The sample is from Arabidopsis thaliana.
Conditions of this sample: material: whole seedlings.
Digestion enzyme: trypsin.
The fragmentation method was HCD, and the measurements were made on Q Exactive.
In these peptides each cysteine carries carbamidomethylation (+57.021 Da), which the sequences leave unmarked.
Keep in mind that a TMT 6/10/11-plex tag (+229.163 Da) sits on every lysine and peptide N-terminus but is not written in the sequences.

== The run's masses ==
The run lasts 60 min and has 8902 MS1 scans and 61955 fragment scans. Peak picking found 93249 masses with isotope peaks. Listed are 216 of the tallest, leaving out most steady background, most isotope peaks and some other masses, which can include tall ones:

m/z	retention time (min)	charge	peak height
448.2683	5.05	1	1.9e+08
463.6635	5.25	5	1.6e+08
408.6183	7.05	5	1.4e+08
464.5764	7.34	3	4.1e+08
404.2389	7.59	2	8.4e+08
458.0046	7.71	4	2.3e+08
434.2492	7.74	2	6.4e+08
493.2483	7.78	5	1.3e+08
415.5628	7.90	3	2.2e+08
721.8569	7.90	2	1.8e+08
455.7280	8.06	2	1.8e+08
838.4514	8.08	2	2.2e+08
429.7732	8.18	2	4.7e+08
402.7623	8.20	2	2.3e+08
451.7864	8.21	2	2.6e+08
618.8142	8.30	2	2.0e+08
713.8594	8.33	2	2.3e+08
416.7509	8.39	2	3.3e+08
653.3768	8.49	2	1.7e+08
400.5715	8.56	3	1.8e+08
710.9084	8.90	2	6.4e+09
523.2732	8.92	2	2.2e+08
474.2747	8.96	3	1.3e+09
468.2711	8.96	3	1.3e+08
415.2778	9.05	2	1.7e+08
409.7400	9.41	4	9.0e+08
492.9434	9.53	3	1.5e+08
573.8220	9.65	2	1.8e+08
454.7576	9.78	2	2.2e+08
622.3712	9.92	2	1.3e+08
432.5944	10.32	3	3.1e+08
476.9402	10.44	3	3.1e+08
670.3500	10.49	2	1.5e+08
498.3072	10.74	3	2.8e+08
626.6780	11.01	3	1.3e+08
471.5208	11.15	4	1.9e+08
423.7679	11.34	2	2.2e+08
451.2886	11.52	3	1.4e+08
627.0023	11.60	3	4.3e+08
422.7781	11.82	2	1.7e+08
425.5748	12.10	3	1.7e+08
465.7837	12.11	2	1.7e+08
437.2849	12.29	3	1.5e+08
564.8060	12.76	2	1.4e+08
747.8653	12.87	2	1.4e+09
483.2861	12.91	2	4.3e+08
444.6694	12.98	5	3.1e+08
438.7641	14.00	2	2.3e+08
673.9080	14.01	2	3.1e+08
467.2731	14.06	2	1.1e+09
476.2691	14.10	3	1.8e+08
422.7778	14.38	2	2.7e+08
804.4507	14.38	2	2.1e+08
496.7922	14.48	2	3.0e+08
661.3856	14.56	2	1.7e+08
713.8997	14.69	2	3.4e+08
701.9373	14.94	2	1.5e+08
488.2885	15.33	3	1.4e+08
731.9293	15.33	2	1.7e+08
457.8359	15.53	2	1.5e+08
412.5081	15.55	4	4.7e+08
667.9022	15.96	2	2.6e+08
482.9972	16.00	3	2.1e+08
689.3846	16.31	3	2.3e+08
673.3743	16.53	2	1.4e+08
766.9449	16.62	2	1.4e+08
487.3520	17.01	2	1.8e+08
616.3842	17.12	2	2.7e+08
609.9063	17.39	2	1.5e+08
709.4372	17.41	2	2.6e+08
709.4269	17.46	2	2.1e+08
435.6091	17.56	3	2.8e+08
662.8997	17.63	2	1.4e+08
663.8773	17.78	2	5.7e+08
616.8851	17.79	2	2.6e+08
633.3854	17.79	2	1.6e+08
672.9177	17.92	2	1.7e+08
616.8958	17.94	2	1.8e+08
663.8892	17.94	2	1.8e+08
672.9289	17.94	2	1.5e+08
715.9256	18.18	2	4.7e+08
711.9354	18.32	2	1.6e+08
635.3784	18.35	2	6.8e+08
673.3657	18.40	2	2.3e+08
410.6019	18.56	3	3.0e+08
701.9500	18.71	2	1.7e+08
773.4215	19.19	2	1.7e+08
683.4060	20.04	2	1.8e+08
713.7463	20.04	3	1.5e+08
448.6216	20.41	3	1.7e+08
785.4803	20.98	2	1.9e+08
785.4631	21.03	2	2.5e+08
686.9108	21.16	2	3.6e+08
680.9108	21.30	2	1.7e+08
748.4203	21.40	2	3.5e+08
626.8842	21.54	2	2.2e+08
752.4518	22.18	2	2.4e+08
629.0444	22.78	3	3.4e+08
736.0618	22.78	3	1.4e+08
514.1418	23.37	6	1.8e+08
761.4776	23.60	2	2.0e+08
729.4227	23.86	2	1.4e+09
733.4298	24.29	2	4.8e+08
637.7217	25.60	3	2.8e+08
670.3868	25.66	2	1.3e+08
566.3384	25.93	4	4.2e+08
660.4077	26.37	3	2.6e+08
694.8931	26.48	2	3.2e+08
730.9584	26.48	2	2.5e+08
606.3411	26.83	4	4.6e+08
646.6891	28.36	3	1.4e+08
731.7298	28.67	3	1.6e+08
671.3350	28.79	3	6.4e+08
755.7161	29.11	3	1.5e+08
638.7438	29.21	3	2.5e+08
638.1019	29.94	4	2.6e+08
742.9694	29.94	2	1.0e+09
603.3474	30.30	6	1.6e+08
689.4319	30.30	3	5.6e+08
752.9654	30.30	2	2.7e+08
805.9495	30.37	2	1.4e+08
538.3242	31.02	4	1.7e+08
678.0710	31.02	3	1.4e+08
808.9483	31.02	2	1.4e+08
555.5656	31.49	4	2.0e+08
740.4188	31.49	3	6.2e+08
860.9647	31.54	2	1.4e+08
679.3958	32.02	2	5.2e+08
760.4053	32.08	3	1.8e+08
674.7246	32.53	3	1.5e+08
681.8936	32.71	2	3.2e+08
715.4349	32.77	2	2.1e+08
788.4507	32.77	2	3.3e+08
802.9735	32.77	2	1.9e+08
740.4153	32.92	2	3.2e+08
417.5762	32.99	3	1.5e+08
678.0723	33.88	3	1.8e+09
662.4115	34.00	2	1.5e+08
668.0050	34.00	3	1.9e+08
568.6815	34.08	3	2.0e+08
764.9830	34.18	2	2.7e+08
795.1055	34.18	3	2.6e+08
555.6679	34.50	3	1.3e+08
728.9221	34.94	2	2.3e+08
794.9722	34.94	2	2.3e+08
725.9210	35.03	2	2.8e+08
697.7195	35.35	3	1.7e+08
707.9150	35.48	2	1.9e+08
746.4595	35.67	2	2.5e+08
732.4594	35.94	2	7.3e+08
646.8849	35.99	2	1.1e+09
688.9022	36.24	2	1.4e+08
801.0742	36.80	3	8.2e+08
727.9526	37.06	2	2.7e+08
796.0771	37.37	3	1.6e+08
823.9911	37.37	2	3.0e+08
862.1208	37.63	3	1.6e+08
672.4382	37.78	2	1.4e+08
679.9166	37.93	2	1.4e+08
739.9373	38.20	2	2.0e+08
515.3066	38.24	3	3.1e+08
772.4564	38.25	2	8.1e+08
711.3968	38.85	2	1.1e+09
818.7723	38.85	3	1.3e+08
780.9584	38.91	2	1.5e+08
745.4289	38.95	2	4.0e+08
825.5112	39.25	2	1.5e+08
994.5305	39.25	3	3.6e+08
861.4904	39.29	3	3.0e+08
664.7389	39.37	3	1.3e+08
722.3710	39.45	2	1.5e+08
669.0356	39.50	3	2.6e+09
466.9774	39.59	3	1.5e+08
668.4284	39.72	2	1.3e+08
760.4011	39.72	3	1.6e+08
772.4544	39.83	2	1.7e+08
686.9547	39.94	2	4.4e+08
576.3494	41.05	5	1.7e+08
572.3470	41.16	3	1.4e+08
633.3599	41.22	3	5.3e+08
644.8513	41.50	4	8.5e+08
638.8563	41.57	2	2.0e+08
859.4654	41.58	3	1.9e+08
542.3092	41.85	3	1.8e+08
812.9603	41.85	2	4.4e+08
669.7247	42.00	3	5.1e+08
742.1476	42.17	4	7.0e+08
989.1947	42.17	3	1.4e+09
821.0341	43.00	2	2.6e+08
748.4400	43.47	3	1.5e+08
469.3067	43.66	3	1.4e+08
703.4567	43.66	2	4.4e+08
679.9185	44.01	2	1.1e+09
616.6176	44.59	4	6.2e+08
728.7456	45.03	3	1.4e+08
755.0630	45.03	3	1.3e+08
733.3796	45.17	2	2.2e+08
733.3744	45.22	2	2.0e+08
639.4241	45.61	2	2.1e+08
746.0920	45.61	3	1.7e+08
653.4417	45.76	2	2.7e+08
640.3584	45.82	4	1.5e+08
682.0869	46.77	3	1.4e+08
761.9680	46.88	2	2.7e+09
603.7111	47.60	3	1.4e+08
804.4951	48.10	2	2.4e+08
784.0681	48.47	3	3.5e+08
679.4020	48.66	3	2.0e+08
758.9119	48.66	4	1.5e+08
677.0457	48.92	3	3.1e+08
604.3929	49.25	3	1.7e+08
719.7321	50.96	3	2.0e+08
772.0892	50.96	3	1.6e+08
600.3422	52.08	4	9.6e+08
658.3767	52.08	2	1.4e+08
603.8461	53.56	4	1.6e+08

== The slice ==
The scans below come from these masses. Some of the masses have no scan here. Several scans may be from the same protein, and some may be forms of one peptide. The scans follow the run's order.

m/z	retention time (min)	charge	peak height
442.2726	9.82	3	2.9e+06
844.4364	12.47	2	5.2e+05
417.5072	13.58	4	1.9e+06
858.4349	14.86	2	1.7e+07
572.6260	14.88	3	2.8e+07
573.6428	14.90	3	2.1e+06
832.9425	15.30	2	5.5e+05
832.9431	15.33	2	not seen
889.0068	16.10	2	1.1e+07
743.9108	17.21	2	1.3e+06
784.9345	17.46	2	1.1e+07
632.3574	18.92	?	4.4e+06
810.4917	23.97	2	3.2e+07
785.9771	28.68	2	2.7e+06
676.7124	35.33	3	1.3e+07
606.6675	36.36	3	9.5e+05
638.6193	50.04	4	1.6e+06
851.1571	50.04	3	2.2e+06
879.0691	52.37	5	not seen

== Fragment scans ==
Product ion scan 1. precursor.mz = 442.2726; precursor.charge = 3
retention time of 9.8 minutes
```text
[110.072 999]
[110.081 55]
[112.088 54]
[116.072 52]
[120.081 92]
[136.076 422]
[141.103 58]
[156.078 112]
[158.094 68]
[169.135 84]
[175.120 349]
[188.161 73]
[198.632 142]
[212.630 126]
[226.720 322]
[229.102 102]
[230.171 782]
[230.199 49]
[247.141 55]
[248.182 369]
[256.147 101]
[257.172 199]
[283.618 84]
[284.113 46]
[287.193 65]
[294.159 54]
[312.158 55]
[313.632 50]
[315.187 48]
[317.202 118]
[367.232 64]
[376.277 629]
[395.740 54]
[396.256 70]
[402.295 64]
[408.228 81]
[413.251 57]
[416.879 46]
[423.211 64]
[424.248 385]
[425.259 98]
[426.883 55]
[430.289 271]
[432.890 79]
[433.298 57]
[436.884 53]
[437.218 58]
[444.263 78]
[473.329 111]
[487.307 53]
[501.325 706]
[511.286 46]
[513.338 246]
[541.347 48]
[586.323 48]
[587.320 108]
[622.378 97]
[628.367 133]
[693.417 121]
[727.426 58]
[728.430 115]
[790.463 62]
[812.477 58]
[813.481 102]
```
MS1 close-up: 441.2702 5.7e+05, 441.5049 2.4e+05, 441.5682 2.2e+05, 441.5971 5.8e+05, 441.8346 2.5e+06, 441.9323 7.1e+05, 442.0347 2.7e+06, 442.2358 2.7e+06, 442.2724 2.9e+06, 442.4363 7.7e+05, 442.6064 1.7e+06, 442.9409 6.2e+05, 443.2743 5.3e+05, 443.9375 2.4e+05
Peptide call: SIAPVDHK (good, 90%)
Source protein: Methylcrotonoyl-CoA carboxylase beta chain, mitochondrial (MCCB, Q9LDD8)
Fragment ions: 110.072 Imm-H, 230.171 whole tag, 501.325 b3, 376.277 y1, 430.289 b2, 513.338 y2, 257.172 y2²⁺, 628.367 y3, 317.202 b1, 473.329 a3, 402.295 a2, 812.477 b6, 727.426 y4, 312.158 PVD internal

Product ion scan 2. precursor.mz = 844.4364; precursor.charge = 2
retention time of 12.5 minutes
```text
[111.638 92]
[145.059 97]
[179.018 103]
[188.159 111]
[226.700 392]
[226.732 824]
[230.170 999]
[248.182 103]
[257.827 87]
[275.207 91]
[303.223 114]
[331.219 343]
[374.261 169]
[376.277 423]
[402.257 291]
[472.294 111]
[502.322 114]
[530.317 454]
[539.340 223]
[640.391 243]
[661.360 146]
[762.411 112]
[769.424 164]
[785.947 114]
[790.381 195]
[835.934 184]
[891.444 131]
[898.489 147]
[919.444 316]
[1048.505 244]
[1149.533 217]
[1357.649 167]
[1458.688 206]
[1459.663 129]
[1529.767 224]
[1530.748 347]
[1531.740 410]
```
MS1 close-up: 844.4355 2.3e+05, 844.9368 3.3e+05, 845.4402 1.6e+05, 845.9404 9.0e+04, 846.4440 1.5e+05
Peptide call: TAQMEEETYK (good, 90%)
Source protein: Temperature-induced lipocalin-1 (TIL, Q9FGT8)
Fragment ions: 230.170 whole tag, 530.317 b3, 376.277 y1, 331.219 b1, 919.444 b6, 402.257 b2, 640.391 y3, 539.340 y2, 1149.533 b8, 835.934 prec-NH3²⁺, 374.261 a2, 1357.649 y9, 769.424 y4, 898.489 y5, 661.360 b4, 891.444 a6, 303.223 a1, 502.322 a3

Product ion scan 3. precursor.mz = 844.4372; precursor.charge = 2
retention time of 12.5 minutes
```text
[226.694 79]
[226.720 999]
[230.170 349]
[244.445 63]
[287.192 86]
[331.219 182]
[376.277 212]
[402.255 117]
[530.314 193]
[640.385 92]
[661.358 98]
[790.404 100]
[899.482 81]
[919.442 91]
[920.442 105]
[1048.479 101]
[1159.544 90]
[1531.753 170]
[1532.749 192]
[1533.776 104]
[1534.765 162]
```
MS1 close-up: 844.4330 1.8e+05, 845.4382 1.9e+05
The same precursor as scan 2 and at about the same time. Shared peaks include scan 2's b1, b2, b3, b4, b6, y1 and y3.
Peptide call: TAQMEEETYK (good, 90%)
Source protein: Temperature-induced lipocalin-1 (TIL, Q9FGT8)
Fragment ions: 230.170 whole tag, 376.277 y1, 530.314 b3, 331.219 b1, 402.255 b2, 920.442 b6 isotope, 1048.479 b7, 790.404 b5, 661.358 b4, 640.385 y3, 919.442 b6

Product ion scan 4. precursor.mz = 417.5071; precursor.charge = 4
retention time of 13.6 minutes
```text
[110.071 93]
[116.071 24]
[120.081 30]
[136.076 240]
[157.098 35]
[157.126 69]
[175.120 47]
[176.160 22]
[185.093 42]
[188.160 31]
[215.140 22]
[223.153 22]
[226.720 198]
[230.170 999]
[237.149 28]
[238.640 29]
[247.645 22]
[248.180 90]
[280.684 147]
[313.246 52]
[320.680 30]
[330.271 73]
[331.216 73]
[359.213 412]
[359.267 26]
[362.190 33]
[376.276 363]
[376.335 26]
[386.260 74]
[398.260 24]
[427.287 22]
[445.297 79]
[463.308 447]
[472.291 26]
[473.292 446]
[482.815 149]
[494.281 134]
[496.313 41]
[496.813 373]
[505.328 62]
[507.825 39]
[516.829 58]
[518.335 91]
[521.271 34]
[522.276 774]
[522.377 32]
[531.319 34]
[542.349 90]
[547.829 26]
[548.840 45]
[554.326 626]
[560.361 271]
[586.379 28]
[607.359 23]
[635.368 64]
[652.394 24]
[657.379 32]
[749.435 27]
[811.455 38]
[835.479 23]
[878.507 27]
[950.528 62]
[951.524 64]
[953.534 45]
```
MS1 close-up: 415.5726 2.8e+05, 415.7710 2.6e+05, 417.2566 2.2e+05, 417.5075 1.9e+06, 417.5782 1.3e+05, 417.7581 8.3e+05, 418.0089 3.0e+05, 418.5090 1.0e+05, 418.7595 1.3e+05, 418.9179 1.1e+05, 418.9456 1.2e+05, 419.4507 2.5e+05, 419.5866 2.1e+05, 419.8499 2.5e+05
Peptide call: EYLKDPSK (firm, 99%)
Source protein: Large ribosomal subunit protein uL10y (RPP0B, Q42112)
Fragment ions: 230.170 whole tag, 522.276 b2, 554.326 b5²⁺, 463.308 y2, 473.292 KD internal, 359.213 b1, 496.813 b4²⁺, 376.276 y1, 560.361 y3, 136.076 Imm-Y, 280.684 y3²⁺, 494.281 a2, 542.349 y3-H2O, 445.297 y2-H2O, 331.216 a1, 516.829 y5²⁺, 185.093 PS internal, 507.825 y5-H2O²⁺, 157.098 PS-CO internal, 657.379 y4-H2O, 586.379 LKD internal, 749.435 YLKD internal, 607.359 a3, 223.153 y2-H2O²⁺

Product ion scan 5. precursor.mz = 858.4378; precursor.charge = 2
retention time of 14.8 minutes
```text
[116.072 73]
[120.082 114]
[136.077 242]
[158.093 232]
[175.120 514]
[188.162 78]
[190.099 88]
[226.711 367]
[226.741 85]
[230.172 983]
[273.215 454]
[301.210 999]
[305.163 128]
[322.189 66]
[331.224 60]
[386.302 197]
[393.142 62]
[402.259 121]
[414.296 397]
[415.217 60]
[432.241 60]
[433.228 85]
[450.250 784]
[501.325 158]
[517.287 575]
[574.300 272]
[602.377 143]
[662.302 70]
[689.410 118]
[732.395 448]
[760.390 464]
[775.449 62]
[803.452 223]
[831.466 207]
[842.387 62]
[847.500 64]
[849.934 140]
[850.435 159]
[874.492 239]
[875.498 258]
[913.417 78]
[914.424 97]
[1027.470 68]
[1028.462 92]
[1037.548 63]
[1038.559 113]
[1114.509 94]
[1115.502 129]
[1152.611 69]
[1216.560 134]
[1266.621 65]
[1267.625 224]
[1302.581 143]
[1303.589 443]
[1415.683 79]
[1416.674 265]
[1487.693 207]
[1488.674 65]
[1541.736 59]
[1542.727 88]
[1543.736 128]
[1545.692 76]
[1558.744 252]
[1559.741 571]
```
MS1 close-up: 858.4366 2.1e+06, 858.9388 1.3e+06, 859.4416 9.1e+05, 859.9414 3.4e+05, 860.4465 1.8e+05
Peptide call: AISTSNAYNDQFR (firm, 99%)
Source protein: Transaldolase (AN1_LOCUS22108, A0A654G0W2)
Fragment ions: 301.210 b1, 230.172 whole tag, 450.250 y3, 175.120 y1, 273.215 a1, 414.296 b2, 875.498 b7 isotope, 136.077 Imm-Y, 874.492 b7, 158.093 y1-NH3, 803.452 b6, 386.302 a2, 850.435 prec-NH3²⁺ isotope, 501.325 b3, 602.377 b4, 1302.581 y11, 849.934 prec-NH3²⁺, 1115.502 y9 isotope, 1543.736 b12 2nd isotope, 305.163 y2-NH3, 689.410 b5, 120.082 Imm-F, 1114.509 y9, 1542.727 b12 isotope, 433.228 y3-NH3, 1415.683 y12, 913.417 y7, 662.302 y5-NH3, 1027.470 y8, 322.189 y2, 1266.621 b10, 1037.548 b8, 775.449 a6, 393.142 YND internal, 842.387 y6, 432.241 y3-H2O, 1541.736 b12

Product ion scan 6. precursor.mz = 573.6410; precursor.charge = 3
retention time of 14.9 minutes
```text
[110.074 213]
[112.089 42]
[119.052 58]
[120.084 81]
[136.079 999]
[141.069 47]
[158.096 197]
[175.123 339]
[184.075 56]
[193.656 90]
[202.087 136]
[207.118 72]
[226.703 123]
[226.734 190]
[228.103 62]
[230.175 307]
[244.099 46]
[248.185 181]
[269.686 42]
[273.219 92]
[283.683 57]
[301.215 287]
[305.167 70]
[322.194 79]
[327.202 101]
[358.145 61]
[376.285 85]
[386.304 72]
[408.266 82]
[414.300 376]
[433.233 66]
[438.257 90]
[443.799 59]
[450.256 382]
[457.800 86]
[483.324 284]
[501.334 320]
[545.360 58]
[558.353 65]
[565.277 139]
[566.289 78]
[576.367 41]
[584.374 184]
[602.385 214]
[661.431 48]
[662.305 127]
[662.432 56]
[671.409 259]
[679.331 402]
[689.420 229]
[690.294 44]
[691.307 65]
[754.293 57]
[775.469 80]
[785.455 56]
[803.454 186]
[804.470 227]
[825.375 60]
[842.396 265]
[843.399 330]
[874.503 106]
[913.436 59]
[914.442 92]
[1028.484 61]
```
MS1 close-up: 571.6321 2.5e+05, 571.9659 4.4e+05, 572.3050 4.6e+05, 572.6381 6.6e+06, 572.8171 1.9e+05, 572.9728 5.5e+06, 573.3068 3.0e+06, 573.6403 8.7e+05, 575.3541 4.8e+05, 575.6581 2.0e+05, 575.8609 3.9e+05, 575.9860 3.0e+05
Peptide call: AISTSNAYNDQFR as its M+3 isotope (good, 90%)
Source protein: Transaldolase (AN1_LOCUS22108, A0A654G0W2)
Fragment ions: 136.079 Imm-Y, 679.331 y5, 450.256 y3, 414.300 b2, 175.123 y1, 843.399 y6 isotope, 501.334 b3, 230.175 whole tag, 301.215 b1, 483.324 b3-H2O, 842.396 y6, 671.409 b5-H2O, 689.420 b5, 602.385 b4, 158.096 y1-NH3, 584.374 b4-H2O, 202.087 SN internal, 662.305 y5-NH3, 874.503 b7, 914.442 y7 isotope, 273.219 a1, 120.084 Imm-F, 322.194 y2, 386.304 a2, 305.167 y2-NH3, 433.233 y3-NH3, 358.145 NDQ internal, 825.375 y6-NH3, 913.436 y7, 184.075 SN-H2O internal, 785.455 b6-H2O, 662.432 a5 isotope, 661.431 a5, 244.099 DQ internal, 112.089 Imm-R-NH3

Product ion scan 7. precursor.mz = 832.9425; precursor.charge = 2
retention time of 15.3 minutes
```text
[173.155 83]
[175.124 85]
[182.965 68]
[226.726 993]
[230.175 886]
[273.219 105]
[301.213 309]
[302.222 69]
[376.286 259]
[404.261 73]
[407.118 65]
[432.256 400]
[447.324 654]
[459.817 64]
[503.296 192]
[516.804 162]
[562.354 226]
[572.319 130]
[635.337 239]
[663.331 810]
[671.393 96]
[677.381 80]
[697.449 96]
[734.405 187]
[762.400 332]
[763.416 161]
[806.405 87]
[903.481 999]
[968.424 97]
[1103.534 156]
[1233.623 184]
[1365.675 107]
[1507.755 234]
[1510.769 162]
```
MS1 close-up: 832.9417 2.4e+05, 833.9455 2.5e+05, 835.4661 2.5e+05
Peptide call: AMACVPEDDAK (firm, 99%)
Source protein: Spermine synthase (SPMS, Q94BN2)
Fragment ions: 903.481 y6, 230.175 whole tag, 663.331 b4, 447.324 y2, 432.256 b2, 762.400 b5, 301.213 b1, 376.286 y1, 635.337 a4, 562.354 y3, 503.296 b3, 734.405 a5, 1233.623 y9, 763.416 b5 isotope, 1103.534 b8, 273.219 a1, 677.381 y4, 404.261 a2, 302.222 b1 isotope

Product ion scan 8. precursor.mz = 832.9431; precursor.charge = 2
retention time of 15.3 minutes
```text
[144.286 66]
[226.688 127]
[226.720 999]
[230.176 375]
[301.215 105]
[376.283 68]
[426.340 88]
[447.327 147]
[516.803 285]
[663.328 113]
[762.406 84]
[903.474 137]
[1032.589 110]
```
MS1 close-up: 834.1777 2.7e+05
The same precursor as scan 7 and at about the same time. Shared peaks include scan 7's b1, b4, b5, y1, y2 and y6.
Peptide call: AMACVPEDDAK (firm, 99%)
Source protein: Spermine synthase (SPMS, Q94BN2)
Fragment ions: 230.176 whole tag, 447.327 y2, 903.474 y6, 663.328 b4, 301.215 b1, 762.406 b5, 376.283 y1

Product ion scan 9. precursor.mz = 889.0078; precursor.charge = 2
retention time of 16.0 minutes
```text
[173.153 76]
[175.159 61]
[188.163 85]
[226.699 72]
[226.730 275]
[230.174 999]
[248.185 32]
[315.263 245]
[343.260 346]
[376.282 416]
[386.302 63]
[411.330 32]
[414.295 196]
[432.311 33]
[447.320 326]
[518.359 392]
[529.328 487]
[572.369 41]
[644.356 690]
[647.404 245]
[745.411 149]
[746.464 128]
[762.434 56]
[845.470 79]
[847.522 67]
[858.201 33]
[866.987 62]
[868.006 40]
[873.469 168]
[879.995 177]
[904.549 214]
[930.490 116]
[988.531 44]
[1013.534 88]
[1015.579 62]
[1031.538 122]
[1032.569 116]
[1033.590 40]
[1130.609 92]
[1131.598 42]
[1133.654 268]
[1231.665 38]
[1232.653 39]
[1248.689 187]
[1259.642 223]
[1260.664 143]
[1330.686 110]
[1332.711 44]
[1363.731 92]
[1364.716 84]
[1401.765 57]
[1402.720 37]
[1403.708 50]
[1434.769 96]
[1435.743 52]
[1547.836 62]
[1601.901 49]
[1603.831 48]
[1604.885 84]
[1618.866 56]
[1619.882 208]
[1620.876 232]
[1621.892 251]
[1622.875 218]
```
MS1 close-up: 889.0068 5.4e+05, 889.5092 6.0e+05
Peptide call: LADDTQGTVEAAK (firm, 99%)
Source protein: Transaldolase (AN1_LOCUS22108, A0A654G0W2)
Fragment ions: 230.174 whole tag, 644.356 b4, 529.328 b3, 376.282 y1, 518.359 y3, 343.260 b1, 447.320 y2, 1133.654 y9, 315.263 a1, 647.404 y4, 1259.642 b10, 904.549 y7, 414.295 b2, 1248.689 y10, 879.995 prec-H2O²⁺, 873.469 b6, 745.411 b5, 1260.664 b10 isotope, 1031.538 b8, 930.490 b7, 1330.686 b11, 1130.609 b9, 1013.534 b8-H2O, 845.470 a6, 847.522 y6, 386.302 a2, 1015.579 y8-NH3, 1131.598 b9 isotope, 1232.653 y10-NH3 isotope, 1231.665 y10-NH3

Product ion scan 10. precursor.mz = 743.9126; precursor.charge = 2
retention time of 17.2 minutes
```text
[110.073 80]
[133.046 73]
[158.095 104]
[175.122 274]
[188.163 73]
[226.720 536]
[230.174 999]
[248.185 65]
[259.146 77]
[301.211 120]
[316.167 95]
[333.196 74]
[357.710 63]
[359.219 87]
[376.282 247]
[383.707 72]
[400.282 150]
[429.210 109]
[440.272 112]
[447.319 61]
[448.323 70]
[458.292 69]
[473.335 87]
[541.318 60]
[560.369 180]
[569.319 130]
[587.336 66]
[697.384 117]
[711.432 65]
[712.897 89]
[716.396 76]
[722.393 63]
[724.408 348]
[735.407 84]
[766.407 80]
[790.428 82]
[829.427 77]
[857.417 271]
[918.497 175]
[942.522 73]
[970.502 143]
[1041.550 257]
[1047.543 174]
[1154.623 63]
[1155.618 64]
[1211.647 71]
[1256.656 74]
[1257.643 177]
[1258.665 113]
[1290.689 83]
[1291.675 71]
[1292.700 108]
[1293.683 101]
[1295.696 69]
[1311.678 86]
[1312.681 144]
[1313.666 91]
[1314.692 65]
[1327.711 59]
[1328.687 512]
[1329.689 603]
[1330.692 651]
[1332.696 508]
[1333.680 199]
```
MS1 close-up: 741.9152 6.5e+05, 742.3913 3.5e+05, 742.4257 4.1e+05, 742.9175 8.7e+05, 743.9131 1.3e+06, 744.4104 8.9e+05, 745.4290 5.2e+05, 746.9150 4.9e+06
Peptide call: no peptide assigned

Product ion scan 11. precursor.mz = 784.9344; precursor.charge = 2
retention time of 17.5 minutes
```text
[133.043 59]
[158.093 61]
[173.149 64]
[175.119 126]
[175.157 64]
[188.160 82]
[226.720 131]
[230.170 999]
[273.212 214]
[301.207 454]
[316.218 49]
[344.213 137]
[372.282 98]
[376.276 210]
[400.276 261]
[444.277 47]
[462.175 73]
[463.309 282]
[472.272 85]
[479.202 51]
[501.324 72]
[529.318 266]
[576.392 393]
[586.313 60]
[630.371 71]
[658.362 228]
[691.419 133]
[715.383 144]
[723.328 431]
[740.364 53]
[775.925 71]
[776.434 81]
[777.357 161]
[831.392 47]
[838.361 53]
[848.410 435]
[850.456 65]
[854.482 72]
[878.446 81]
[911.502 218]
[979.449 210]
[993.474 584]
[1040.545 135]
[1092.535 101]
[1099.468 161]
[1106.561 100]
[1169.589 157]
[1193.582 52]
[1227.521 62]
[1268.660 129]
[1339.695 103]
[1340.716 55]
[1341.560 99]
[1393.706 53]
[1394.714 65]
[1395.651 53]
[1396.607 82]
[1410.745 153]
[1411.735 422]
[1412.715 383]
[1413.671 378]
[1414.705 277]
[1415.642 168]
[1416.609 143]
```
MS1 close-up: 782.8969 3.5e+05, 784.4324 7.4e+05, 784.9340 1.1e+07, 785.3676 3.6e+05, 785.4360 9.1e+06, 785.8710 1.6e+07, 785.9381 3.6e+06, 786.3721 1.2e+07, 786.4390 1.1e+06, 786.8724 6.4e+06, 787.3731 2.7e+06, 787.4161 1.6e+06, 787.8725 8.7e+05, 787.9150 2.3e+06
Peptide call: AVEEGYDISK (good, 90%)
Source protein: Temperature-induced lipocalin-1 (TIL, Q9FGT8)
Fragment ions: 230.170 whole tag, 993.474 b7, 301.207 b1, 576.392 y3, 463.309 y2, 529.318 b3, 400.276 b2, 658.362 b4, 911.502 y6, 273.212 a1, 376.276 y1, 1169.589 y8, 715.383 b5, 1040.545 y7, 691.419 y4, 1268.660 y9, 1106.561 b8, 372.282 a2, 878.446 b6, 776.434 prec-H2O²⁺ isotope, 854.482 y5, 501.324 a3, 630.371 a4, 775.925 prec-H2O²⁺, 850.456 a6, 1193.582 b9
Likely co-fragmented peptide: NQGGFDMICSGR [z=2] - 175.119 y1, 472.272 b2, 479.202 y4, 586.313 b4, 723.328 y6, 838.361 y7, 848.410 b6, 979.449 b7, 1092.535 b8, 1099.468 y10, 1227.521 y11, 1396.607 b11

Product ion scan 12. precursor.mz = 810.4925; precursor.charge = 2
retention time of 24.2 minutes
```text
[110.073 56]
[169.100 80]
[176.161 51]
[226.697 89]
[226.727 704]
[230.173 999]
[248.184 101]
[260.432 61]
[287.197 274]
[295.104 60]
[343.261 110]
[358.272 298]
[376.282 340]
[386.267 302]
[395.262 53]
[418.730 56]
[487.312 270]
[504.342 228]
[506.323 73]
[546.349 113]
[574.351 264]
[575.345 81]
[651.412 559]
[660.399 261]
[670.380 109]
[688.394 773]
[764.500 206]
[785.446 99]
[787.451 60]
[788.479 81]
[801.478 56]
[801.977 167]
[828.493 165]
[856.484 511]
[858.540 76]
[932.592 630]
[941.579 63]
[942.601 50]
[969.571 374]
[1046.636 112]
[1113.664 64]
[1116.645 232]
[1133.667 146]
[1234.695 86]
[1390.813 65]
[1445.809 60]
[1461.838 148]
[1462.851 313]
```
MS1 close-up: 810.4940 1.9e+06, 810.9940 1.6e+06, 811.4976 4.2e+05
Peptide call: GVTSNPAIFQK (firm, 99%)
Source protein: Transaldolase (AN1_LOCUS22108, A0A654G0W2)
Fragment ions: 230.173 whole tag, 688.394 b5, 932.592 y6, 651.412 y3, 856.484 b7, 969.571 b8, 376.282 y1, 386.267 b2, 358.272 a2, 287.197 b1, 487.312 b3, 574.351 b4, 660.399 a5, 1116.645 b9, 504.342 y2, 764.500 y4, 801.977 prec-NH3²⁺, 828.493 a7, 1133.667 y8, 546.349 a4, 1046.636 y7, 670.380 b5-H2O, 785.446 b6, 575.345 b4 isotope, 169.100 PA internal, 941.579 a8

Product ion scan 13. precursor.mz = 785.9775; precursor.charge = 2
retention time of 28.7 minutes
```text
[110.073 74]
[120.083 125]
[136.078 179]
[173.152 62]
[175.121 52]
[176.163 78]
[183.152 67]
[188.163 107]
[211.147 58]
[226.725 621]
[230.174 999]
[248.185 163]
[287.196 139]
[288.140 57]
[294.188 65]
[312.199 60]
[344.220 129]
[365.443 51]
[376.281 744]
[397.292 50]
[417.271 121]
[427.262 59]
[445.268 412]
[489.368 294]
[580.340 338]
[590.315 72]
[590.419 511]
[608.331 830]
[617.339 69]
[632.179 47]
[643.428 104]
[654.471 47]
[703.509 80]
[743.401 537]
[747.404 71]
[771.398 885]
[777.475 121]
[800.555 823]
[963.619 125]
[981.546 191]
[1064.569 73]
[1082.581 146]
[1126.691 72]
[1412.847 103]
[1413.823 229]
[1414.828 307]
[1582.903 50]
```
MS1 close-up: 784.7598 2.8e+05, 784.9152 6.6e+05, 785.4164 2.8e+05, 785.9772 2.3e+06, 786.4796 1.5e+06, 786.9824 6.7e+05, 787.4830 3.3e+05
Peptide call: GGTYYPITIK (firm, 99%)
Source protein: Methylcrotonoyl-CoA carboxylase beta chain, mitochondrial (MCCB, Q9LDD8)
Fragment ions: 230.174 whole tag, 771.398 b5, 608.331 b4, 800.555 y5, 376.281 y1, 743.401 a5, 590.419 y3, 445.268 b3, 580.340 a4, 489.368 y2, 981.546 b7, 136.078 Imm-Y, 1082.581 b8, 287.196 b1, 344.220 b2, 963.619 y6, 777.475 prec-NH3²⁺, 417.271 a3, 703.509 y4, 1064.569 b8-H2O, 590.315 b4-H2O, 1126.691 y7, 183.152 PI-CO internal, 294.188 PIT-H2O internal, 312.199 PIT internal, 427.262 b3-H2O, 211.147 PI internal

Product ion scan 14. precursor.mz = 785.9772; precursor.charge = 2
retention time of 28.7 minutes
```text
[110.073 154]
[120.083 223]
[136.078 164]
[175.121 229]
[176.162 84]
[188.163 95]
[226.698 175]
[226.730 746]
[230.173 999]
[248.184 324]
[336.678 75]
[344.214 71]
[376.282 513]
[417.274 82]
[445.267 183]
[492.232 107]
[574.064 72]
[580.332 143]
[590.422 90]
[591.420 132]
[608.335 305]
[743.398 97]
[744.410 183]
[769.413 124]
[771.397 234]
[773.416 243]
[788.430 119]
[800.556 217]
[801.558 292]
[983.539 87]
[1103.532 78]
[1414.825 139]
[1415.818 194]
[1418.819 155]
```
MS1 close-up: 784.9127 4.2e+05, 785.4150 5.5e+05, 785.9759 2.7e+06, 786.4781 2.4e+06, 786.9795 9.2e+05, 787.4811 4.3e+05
The same precursor as scan 13 and at about the same time. Shared peaks include that scan's b2, b3, b4, b5, y1, y3 and y5.
Peptide call: GGTYYPITIK (firm, 99%)
Source protein: Methylcrotonoyl-CoA carboxylase beta chain, mitochondrial (MCCB, Q9LDD8)
Fragment ions: 230.173 whole tag, 376.282 y1, 608.335 b4, 771.397 b5, 800.556 y5, 445.267 b3, 136.078 Imm-Y, 580.332 a4, 743.398 a5, 590.422 y3, 417.274 a3, 344.214 b2

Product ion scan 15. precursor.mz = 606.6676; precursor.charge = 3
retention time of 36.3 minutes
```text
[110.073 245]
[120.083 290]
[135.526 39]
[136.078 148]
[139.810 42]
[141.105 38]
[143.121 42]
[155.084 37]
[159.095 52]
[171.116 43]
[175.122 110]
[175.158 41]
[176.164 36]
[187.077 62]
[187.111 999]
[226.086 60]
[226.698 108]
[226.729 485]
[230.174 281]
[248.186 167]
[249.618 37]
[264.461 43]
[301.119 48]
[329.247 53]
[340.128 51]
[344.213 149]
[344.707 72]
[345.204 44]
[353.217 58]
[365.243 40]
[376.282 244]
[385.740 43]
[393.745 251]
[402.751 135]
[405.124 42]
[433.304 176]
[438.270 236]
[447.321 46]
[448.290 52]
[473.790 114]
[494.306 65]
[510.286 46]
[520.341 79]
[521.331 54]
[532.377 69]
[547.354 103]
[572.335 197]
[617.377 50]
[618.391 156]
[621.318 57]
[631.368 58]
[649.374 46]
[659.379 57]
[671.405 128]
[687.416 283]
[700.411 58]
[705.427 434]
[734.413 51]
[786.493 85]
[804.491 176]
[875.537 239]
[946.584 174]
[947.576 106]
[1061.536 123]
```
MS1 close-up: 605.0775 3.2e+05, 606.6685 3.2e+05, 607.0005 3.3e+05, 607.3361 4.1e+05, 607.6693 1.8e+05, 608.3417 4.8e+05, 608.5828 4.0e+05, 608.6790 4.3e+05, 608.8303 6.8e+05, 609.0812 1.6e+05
Peptide call: FAVASVAAVSADAGGGAPA (good, 90%)
Source protein: Large ribosomal subunit protein uL10y (RPP0B, Q42112)
Fragment ions: 187.111 y2, 705.427 b5, 120.083 Imm-F, 687.416 b5-H2O, 230.174 whole tag, 875.537 b7, 804.491 b6, 946.584 b8, 618.391 b4, 947.576 b8 isotope, 547.354 b3, 786.493 b6-H2O, 448.290 b2, 301.119 DAGG internal

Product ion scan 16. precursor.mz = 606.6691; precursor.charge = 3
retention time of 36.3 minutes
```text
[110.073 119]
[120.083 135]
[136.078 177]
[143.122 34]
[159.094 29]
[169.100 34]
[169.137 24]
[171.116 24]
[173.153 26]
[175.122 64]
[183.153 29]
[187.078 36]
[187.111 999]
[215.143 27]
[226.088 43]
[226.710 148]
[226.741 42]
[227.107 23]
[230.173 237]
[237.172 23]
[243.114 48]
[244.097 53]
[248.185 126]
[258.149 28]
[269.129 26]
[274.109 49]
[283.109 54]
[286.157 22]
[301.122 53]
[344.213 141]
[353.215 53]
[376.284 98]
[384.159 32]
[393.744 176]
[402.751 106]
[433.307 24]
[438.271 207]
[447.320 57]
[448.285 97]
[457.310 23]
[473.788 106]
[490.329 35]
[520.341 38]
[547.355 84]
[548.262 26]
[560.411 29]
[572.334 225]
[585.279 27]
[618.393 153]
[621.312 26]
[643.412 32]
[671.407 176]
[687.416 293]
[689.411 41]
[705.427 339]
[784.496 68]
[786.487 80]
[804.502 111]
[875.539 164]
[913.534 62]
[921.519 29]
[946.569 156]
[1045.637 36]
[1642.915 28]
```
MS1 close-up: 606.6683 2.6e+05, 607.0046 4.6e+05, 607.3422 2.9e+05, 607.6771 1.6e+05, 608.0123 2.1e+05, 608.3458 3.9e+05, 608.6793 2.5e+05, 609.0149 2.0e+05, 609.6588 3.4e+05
Same precursor as scan 15 and at about the same time. The peaks in common include that scan's b2, b3, b4, b5, b6, b7, b8 and y2.
Peptide call: FAVASVAAVSADAGGGAPA (firm, 99%)
Source protein: Large ribosomal subunit protein uL10y (RPP0B, Q42112)
Fragment ions: 187.111 y2, 705.427 b5, 687.416 b5-H2O, 230.173 whole tag, 875.539 b7, 946.569 b8, 618.393 b4, 120.083 Imm-F, 804.502 b6, 448.285 b2, 547.355 b3, 786.487 b6-H2O, 301.122 DAGG internal, 244.097 DAG internal, 274.109 SAD internal, 243.114 AGGG internal, 187.078 AD internal, 1045.637 b9, 143.122 AV-CO internal, 169.100 y2-H2O, 258.149 y3, 171.116 AV internal

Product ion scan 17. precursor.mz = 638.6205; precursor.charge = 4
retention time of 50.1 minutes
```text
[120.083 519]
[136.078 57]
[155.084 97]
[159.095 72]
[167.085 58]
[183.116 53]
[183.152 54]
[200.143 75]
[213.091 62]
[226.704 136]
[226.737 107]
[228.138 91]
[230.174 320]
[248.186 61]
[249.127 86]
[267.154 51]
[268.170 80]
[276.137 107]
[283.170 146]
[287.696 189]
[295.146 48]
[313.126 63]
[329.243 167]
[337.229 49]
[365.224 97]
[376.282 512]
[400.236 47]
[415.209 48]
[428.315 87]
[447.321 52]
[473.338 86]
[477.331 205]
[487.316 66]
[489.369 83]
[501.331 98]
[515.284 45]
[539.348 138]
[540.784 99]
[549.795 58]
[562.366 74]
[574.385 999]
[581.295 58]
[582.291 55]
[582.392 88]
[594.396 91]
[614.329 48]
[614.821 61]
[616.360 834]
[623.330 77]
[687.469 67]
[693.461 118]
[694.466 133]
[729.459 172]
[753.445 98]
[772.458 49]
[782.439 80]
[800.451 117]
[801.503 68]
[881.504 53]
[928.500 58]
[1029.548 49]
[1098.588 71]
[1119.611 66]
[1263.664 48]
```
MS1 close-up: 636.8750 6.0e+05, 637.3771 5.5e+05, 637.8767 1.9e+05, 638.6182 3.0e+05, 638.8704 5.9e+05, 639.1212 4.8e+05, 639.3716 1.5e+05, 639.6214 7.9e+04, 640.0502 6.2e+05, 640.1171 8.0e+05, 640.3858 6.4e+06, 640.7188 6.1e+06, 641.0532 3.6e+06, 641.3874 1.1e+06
Peptide call: TGLDPSQTSFFQVLNIPTK (firm, 99%)
Source protein: Large ribosomal subunit protein uL10y (RPP0B, Q42112) (or a close relative)
Fragment ions: 574.385 y3, 616.360 b4, 120.083 Imm-F, 376.282 y1, 230.174 whole tag, 477.331 y2, 287.696 y3²⁺, 800.451 b6, 276.137 FQ internal, 753.445 y11-NH3²⁺, 501.331 b3, 228.138 QV internal, 473.338 a3, 782.439 b6-H2O, 200.143 QV-CO internal, 562.366 y8-H2O²⁺, 1098.588 b9-H2O, 687.469 y4, 213.091 DP internal, 928.500 b7, 267.154 FF-CO internal, 772.458 a6, 1029.548 b8, 1263.664 b10, 295.146 FF internal

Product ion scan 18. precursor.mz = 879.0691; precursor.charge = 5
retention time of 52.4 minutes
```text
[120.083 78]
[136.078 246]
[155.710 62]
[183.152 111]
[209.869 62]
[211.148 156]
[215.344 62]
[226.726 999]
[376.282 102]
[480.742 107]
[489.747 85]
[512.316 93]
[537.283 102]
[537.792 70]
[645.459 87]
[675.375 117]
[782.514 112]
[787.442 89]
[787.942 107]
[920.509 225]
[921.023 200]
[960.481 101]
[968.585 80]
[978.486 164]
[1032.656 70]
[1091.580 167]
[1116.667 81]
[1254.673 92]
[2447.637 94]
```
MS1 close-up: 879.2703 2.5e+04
Peptide call: NPAYSDTLYVAPLIGPDTVSTM[+15.9949]PDQALEAFADHGIVK (good, 90%)
Source protein: Transaldolase (AN1_LOCUS22108, A0A654G0W2)
Fragment ions: 136.078 Imm-Y, 920.509 y15²⁺, 921.023 y15²⁺ isotope, 1091.580 b8, 978.486 b7, 675.375 b4, 782.514 y5, 376.282 y1, 960.481 b7-H2O, 512.316 b3, 645.459 y4, 968.585 y7, 120.083 Imm-F

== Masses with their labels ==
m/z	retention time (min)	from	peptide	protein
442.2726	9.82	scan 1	SIAPVDHK	MCCB
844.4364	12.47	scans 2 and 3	TAQMEEETYK	TIL
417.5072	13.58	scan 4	EYLKDPSK	RPP0B
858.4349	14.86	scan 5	AISTSNAYNDQFR	Transaldolase (A0A654G0W2)
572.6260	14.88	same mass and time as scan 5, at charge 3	AISTSNAYNDQFR	Transaldolase (A0A654G0W2)
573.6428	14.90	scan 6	AISTSNAYNDQFR as its M+3 isotope	Transaldolase (A0A654G0W2)
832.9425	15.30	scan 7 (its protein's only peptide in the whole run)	AMACVPEDDAK	SPMS (rests on one peptide)
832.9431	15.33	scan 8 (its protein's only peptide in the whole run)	AMACVPEDDAK	SPMS (rests on one peptide)
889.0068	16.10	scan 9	LADDTQGTVEAAK	Transaldolase (A0A654G0W2)
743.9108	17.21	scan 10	unknown	-
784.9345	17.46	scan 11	AVEEGYDISK	TIL
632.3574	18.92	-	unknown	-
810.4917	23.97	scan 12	GVTSNPAIFQK	Transaldolase (A0A654G0W2)
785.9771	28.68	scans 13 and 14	GGTYYPITIK	MCCB
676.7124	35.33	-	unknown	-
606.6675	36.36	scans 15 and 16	FAVASVAAVSADAGGGAPA	RPP0B
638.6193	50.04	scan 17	TGLDPSQTSFFQVLNIPTK	RPP0B (or a close relative)
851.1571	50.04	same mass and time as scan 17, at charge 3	TGLDPSQTSFFQVLNIPTK	RPP0B (or a close relative)
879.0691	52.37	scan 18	NPAYSDTLYVAPLIGPDTVSTM[+15.9949]PDQALEAFADHGIVK	Transaldolase (A0A654G0W2)

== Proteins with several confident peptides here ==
- Scans 1, 13 and 14: 2 peptides of Methylcrotonoyl-CoA carboxylase beta chain, mitochondrial (MCCB, Q9LDD8). These scans cover residues 160-169 and 343-350 of its 587 residues.
- Scans 2, 3 and 11: 2 peptides of Temperature-induced lipocalin-1 (TIL, Q9FGT8). These scans cover residues 130-139 and 145-154 of its 186 residues.
- Scans 4, 15, 16 and 17: 3 peptides of Large ribosomal subunit protein uL10y (RPP0B, Q42112). These scans cover residues 130-148 and 269-295 of its 320 residues. 1 of the peptides could also come from a close relative.
- Scans 5, 6, 9, 12 and 18: 4 peptides of Transaldolase (AN1_LOCUS22108, A0A654G0W2). These scans cover residues 110-133, 183-195 and 340-376 of its 438 residues.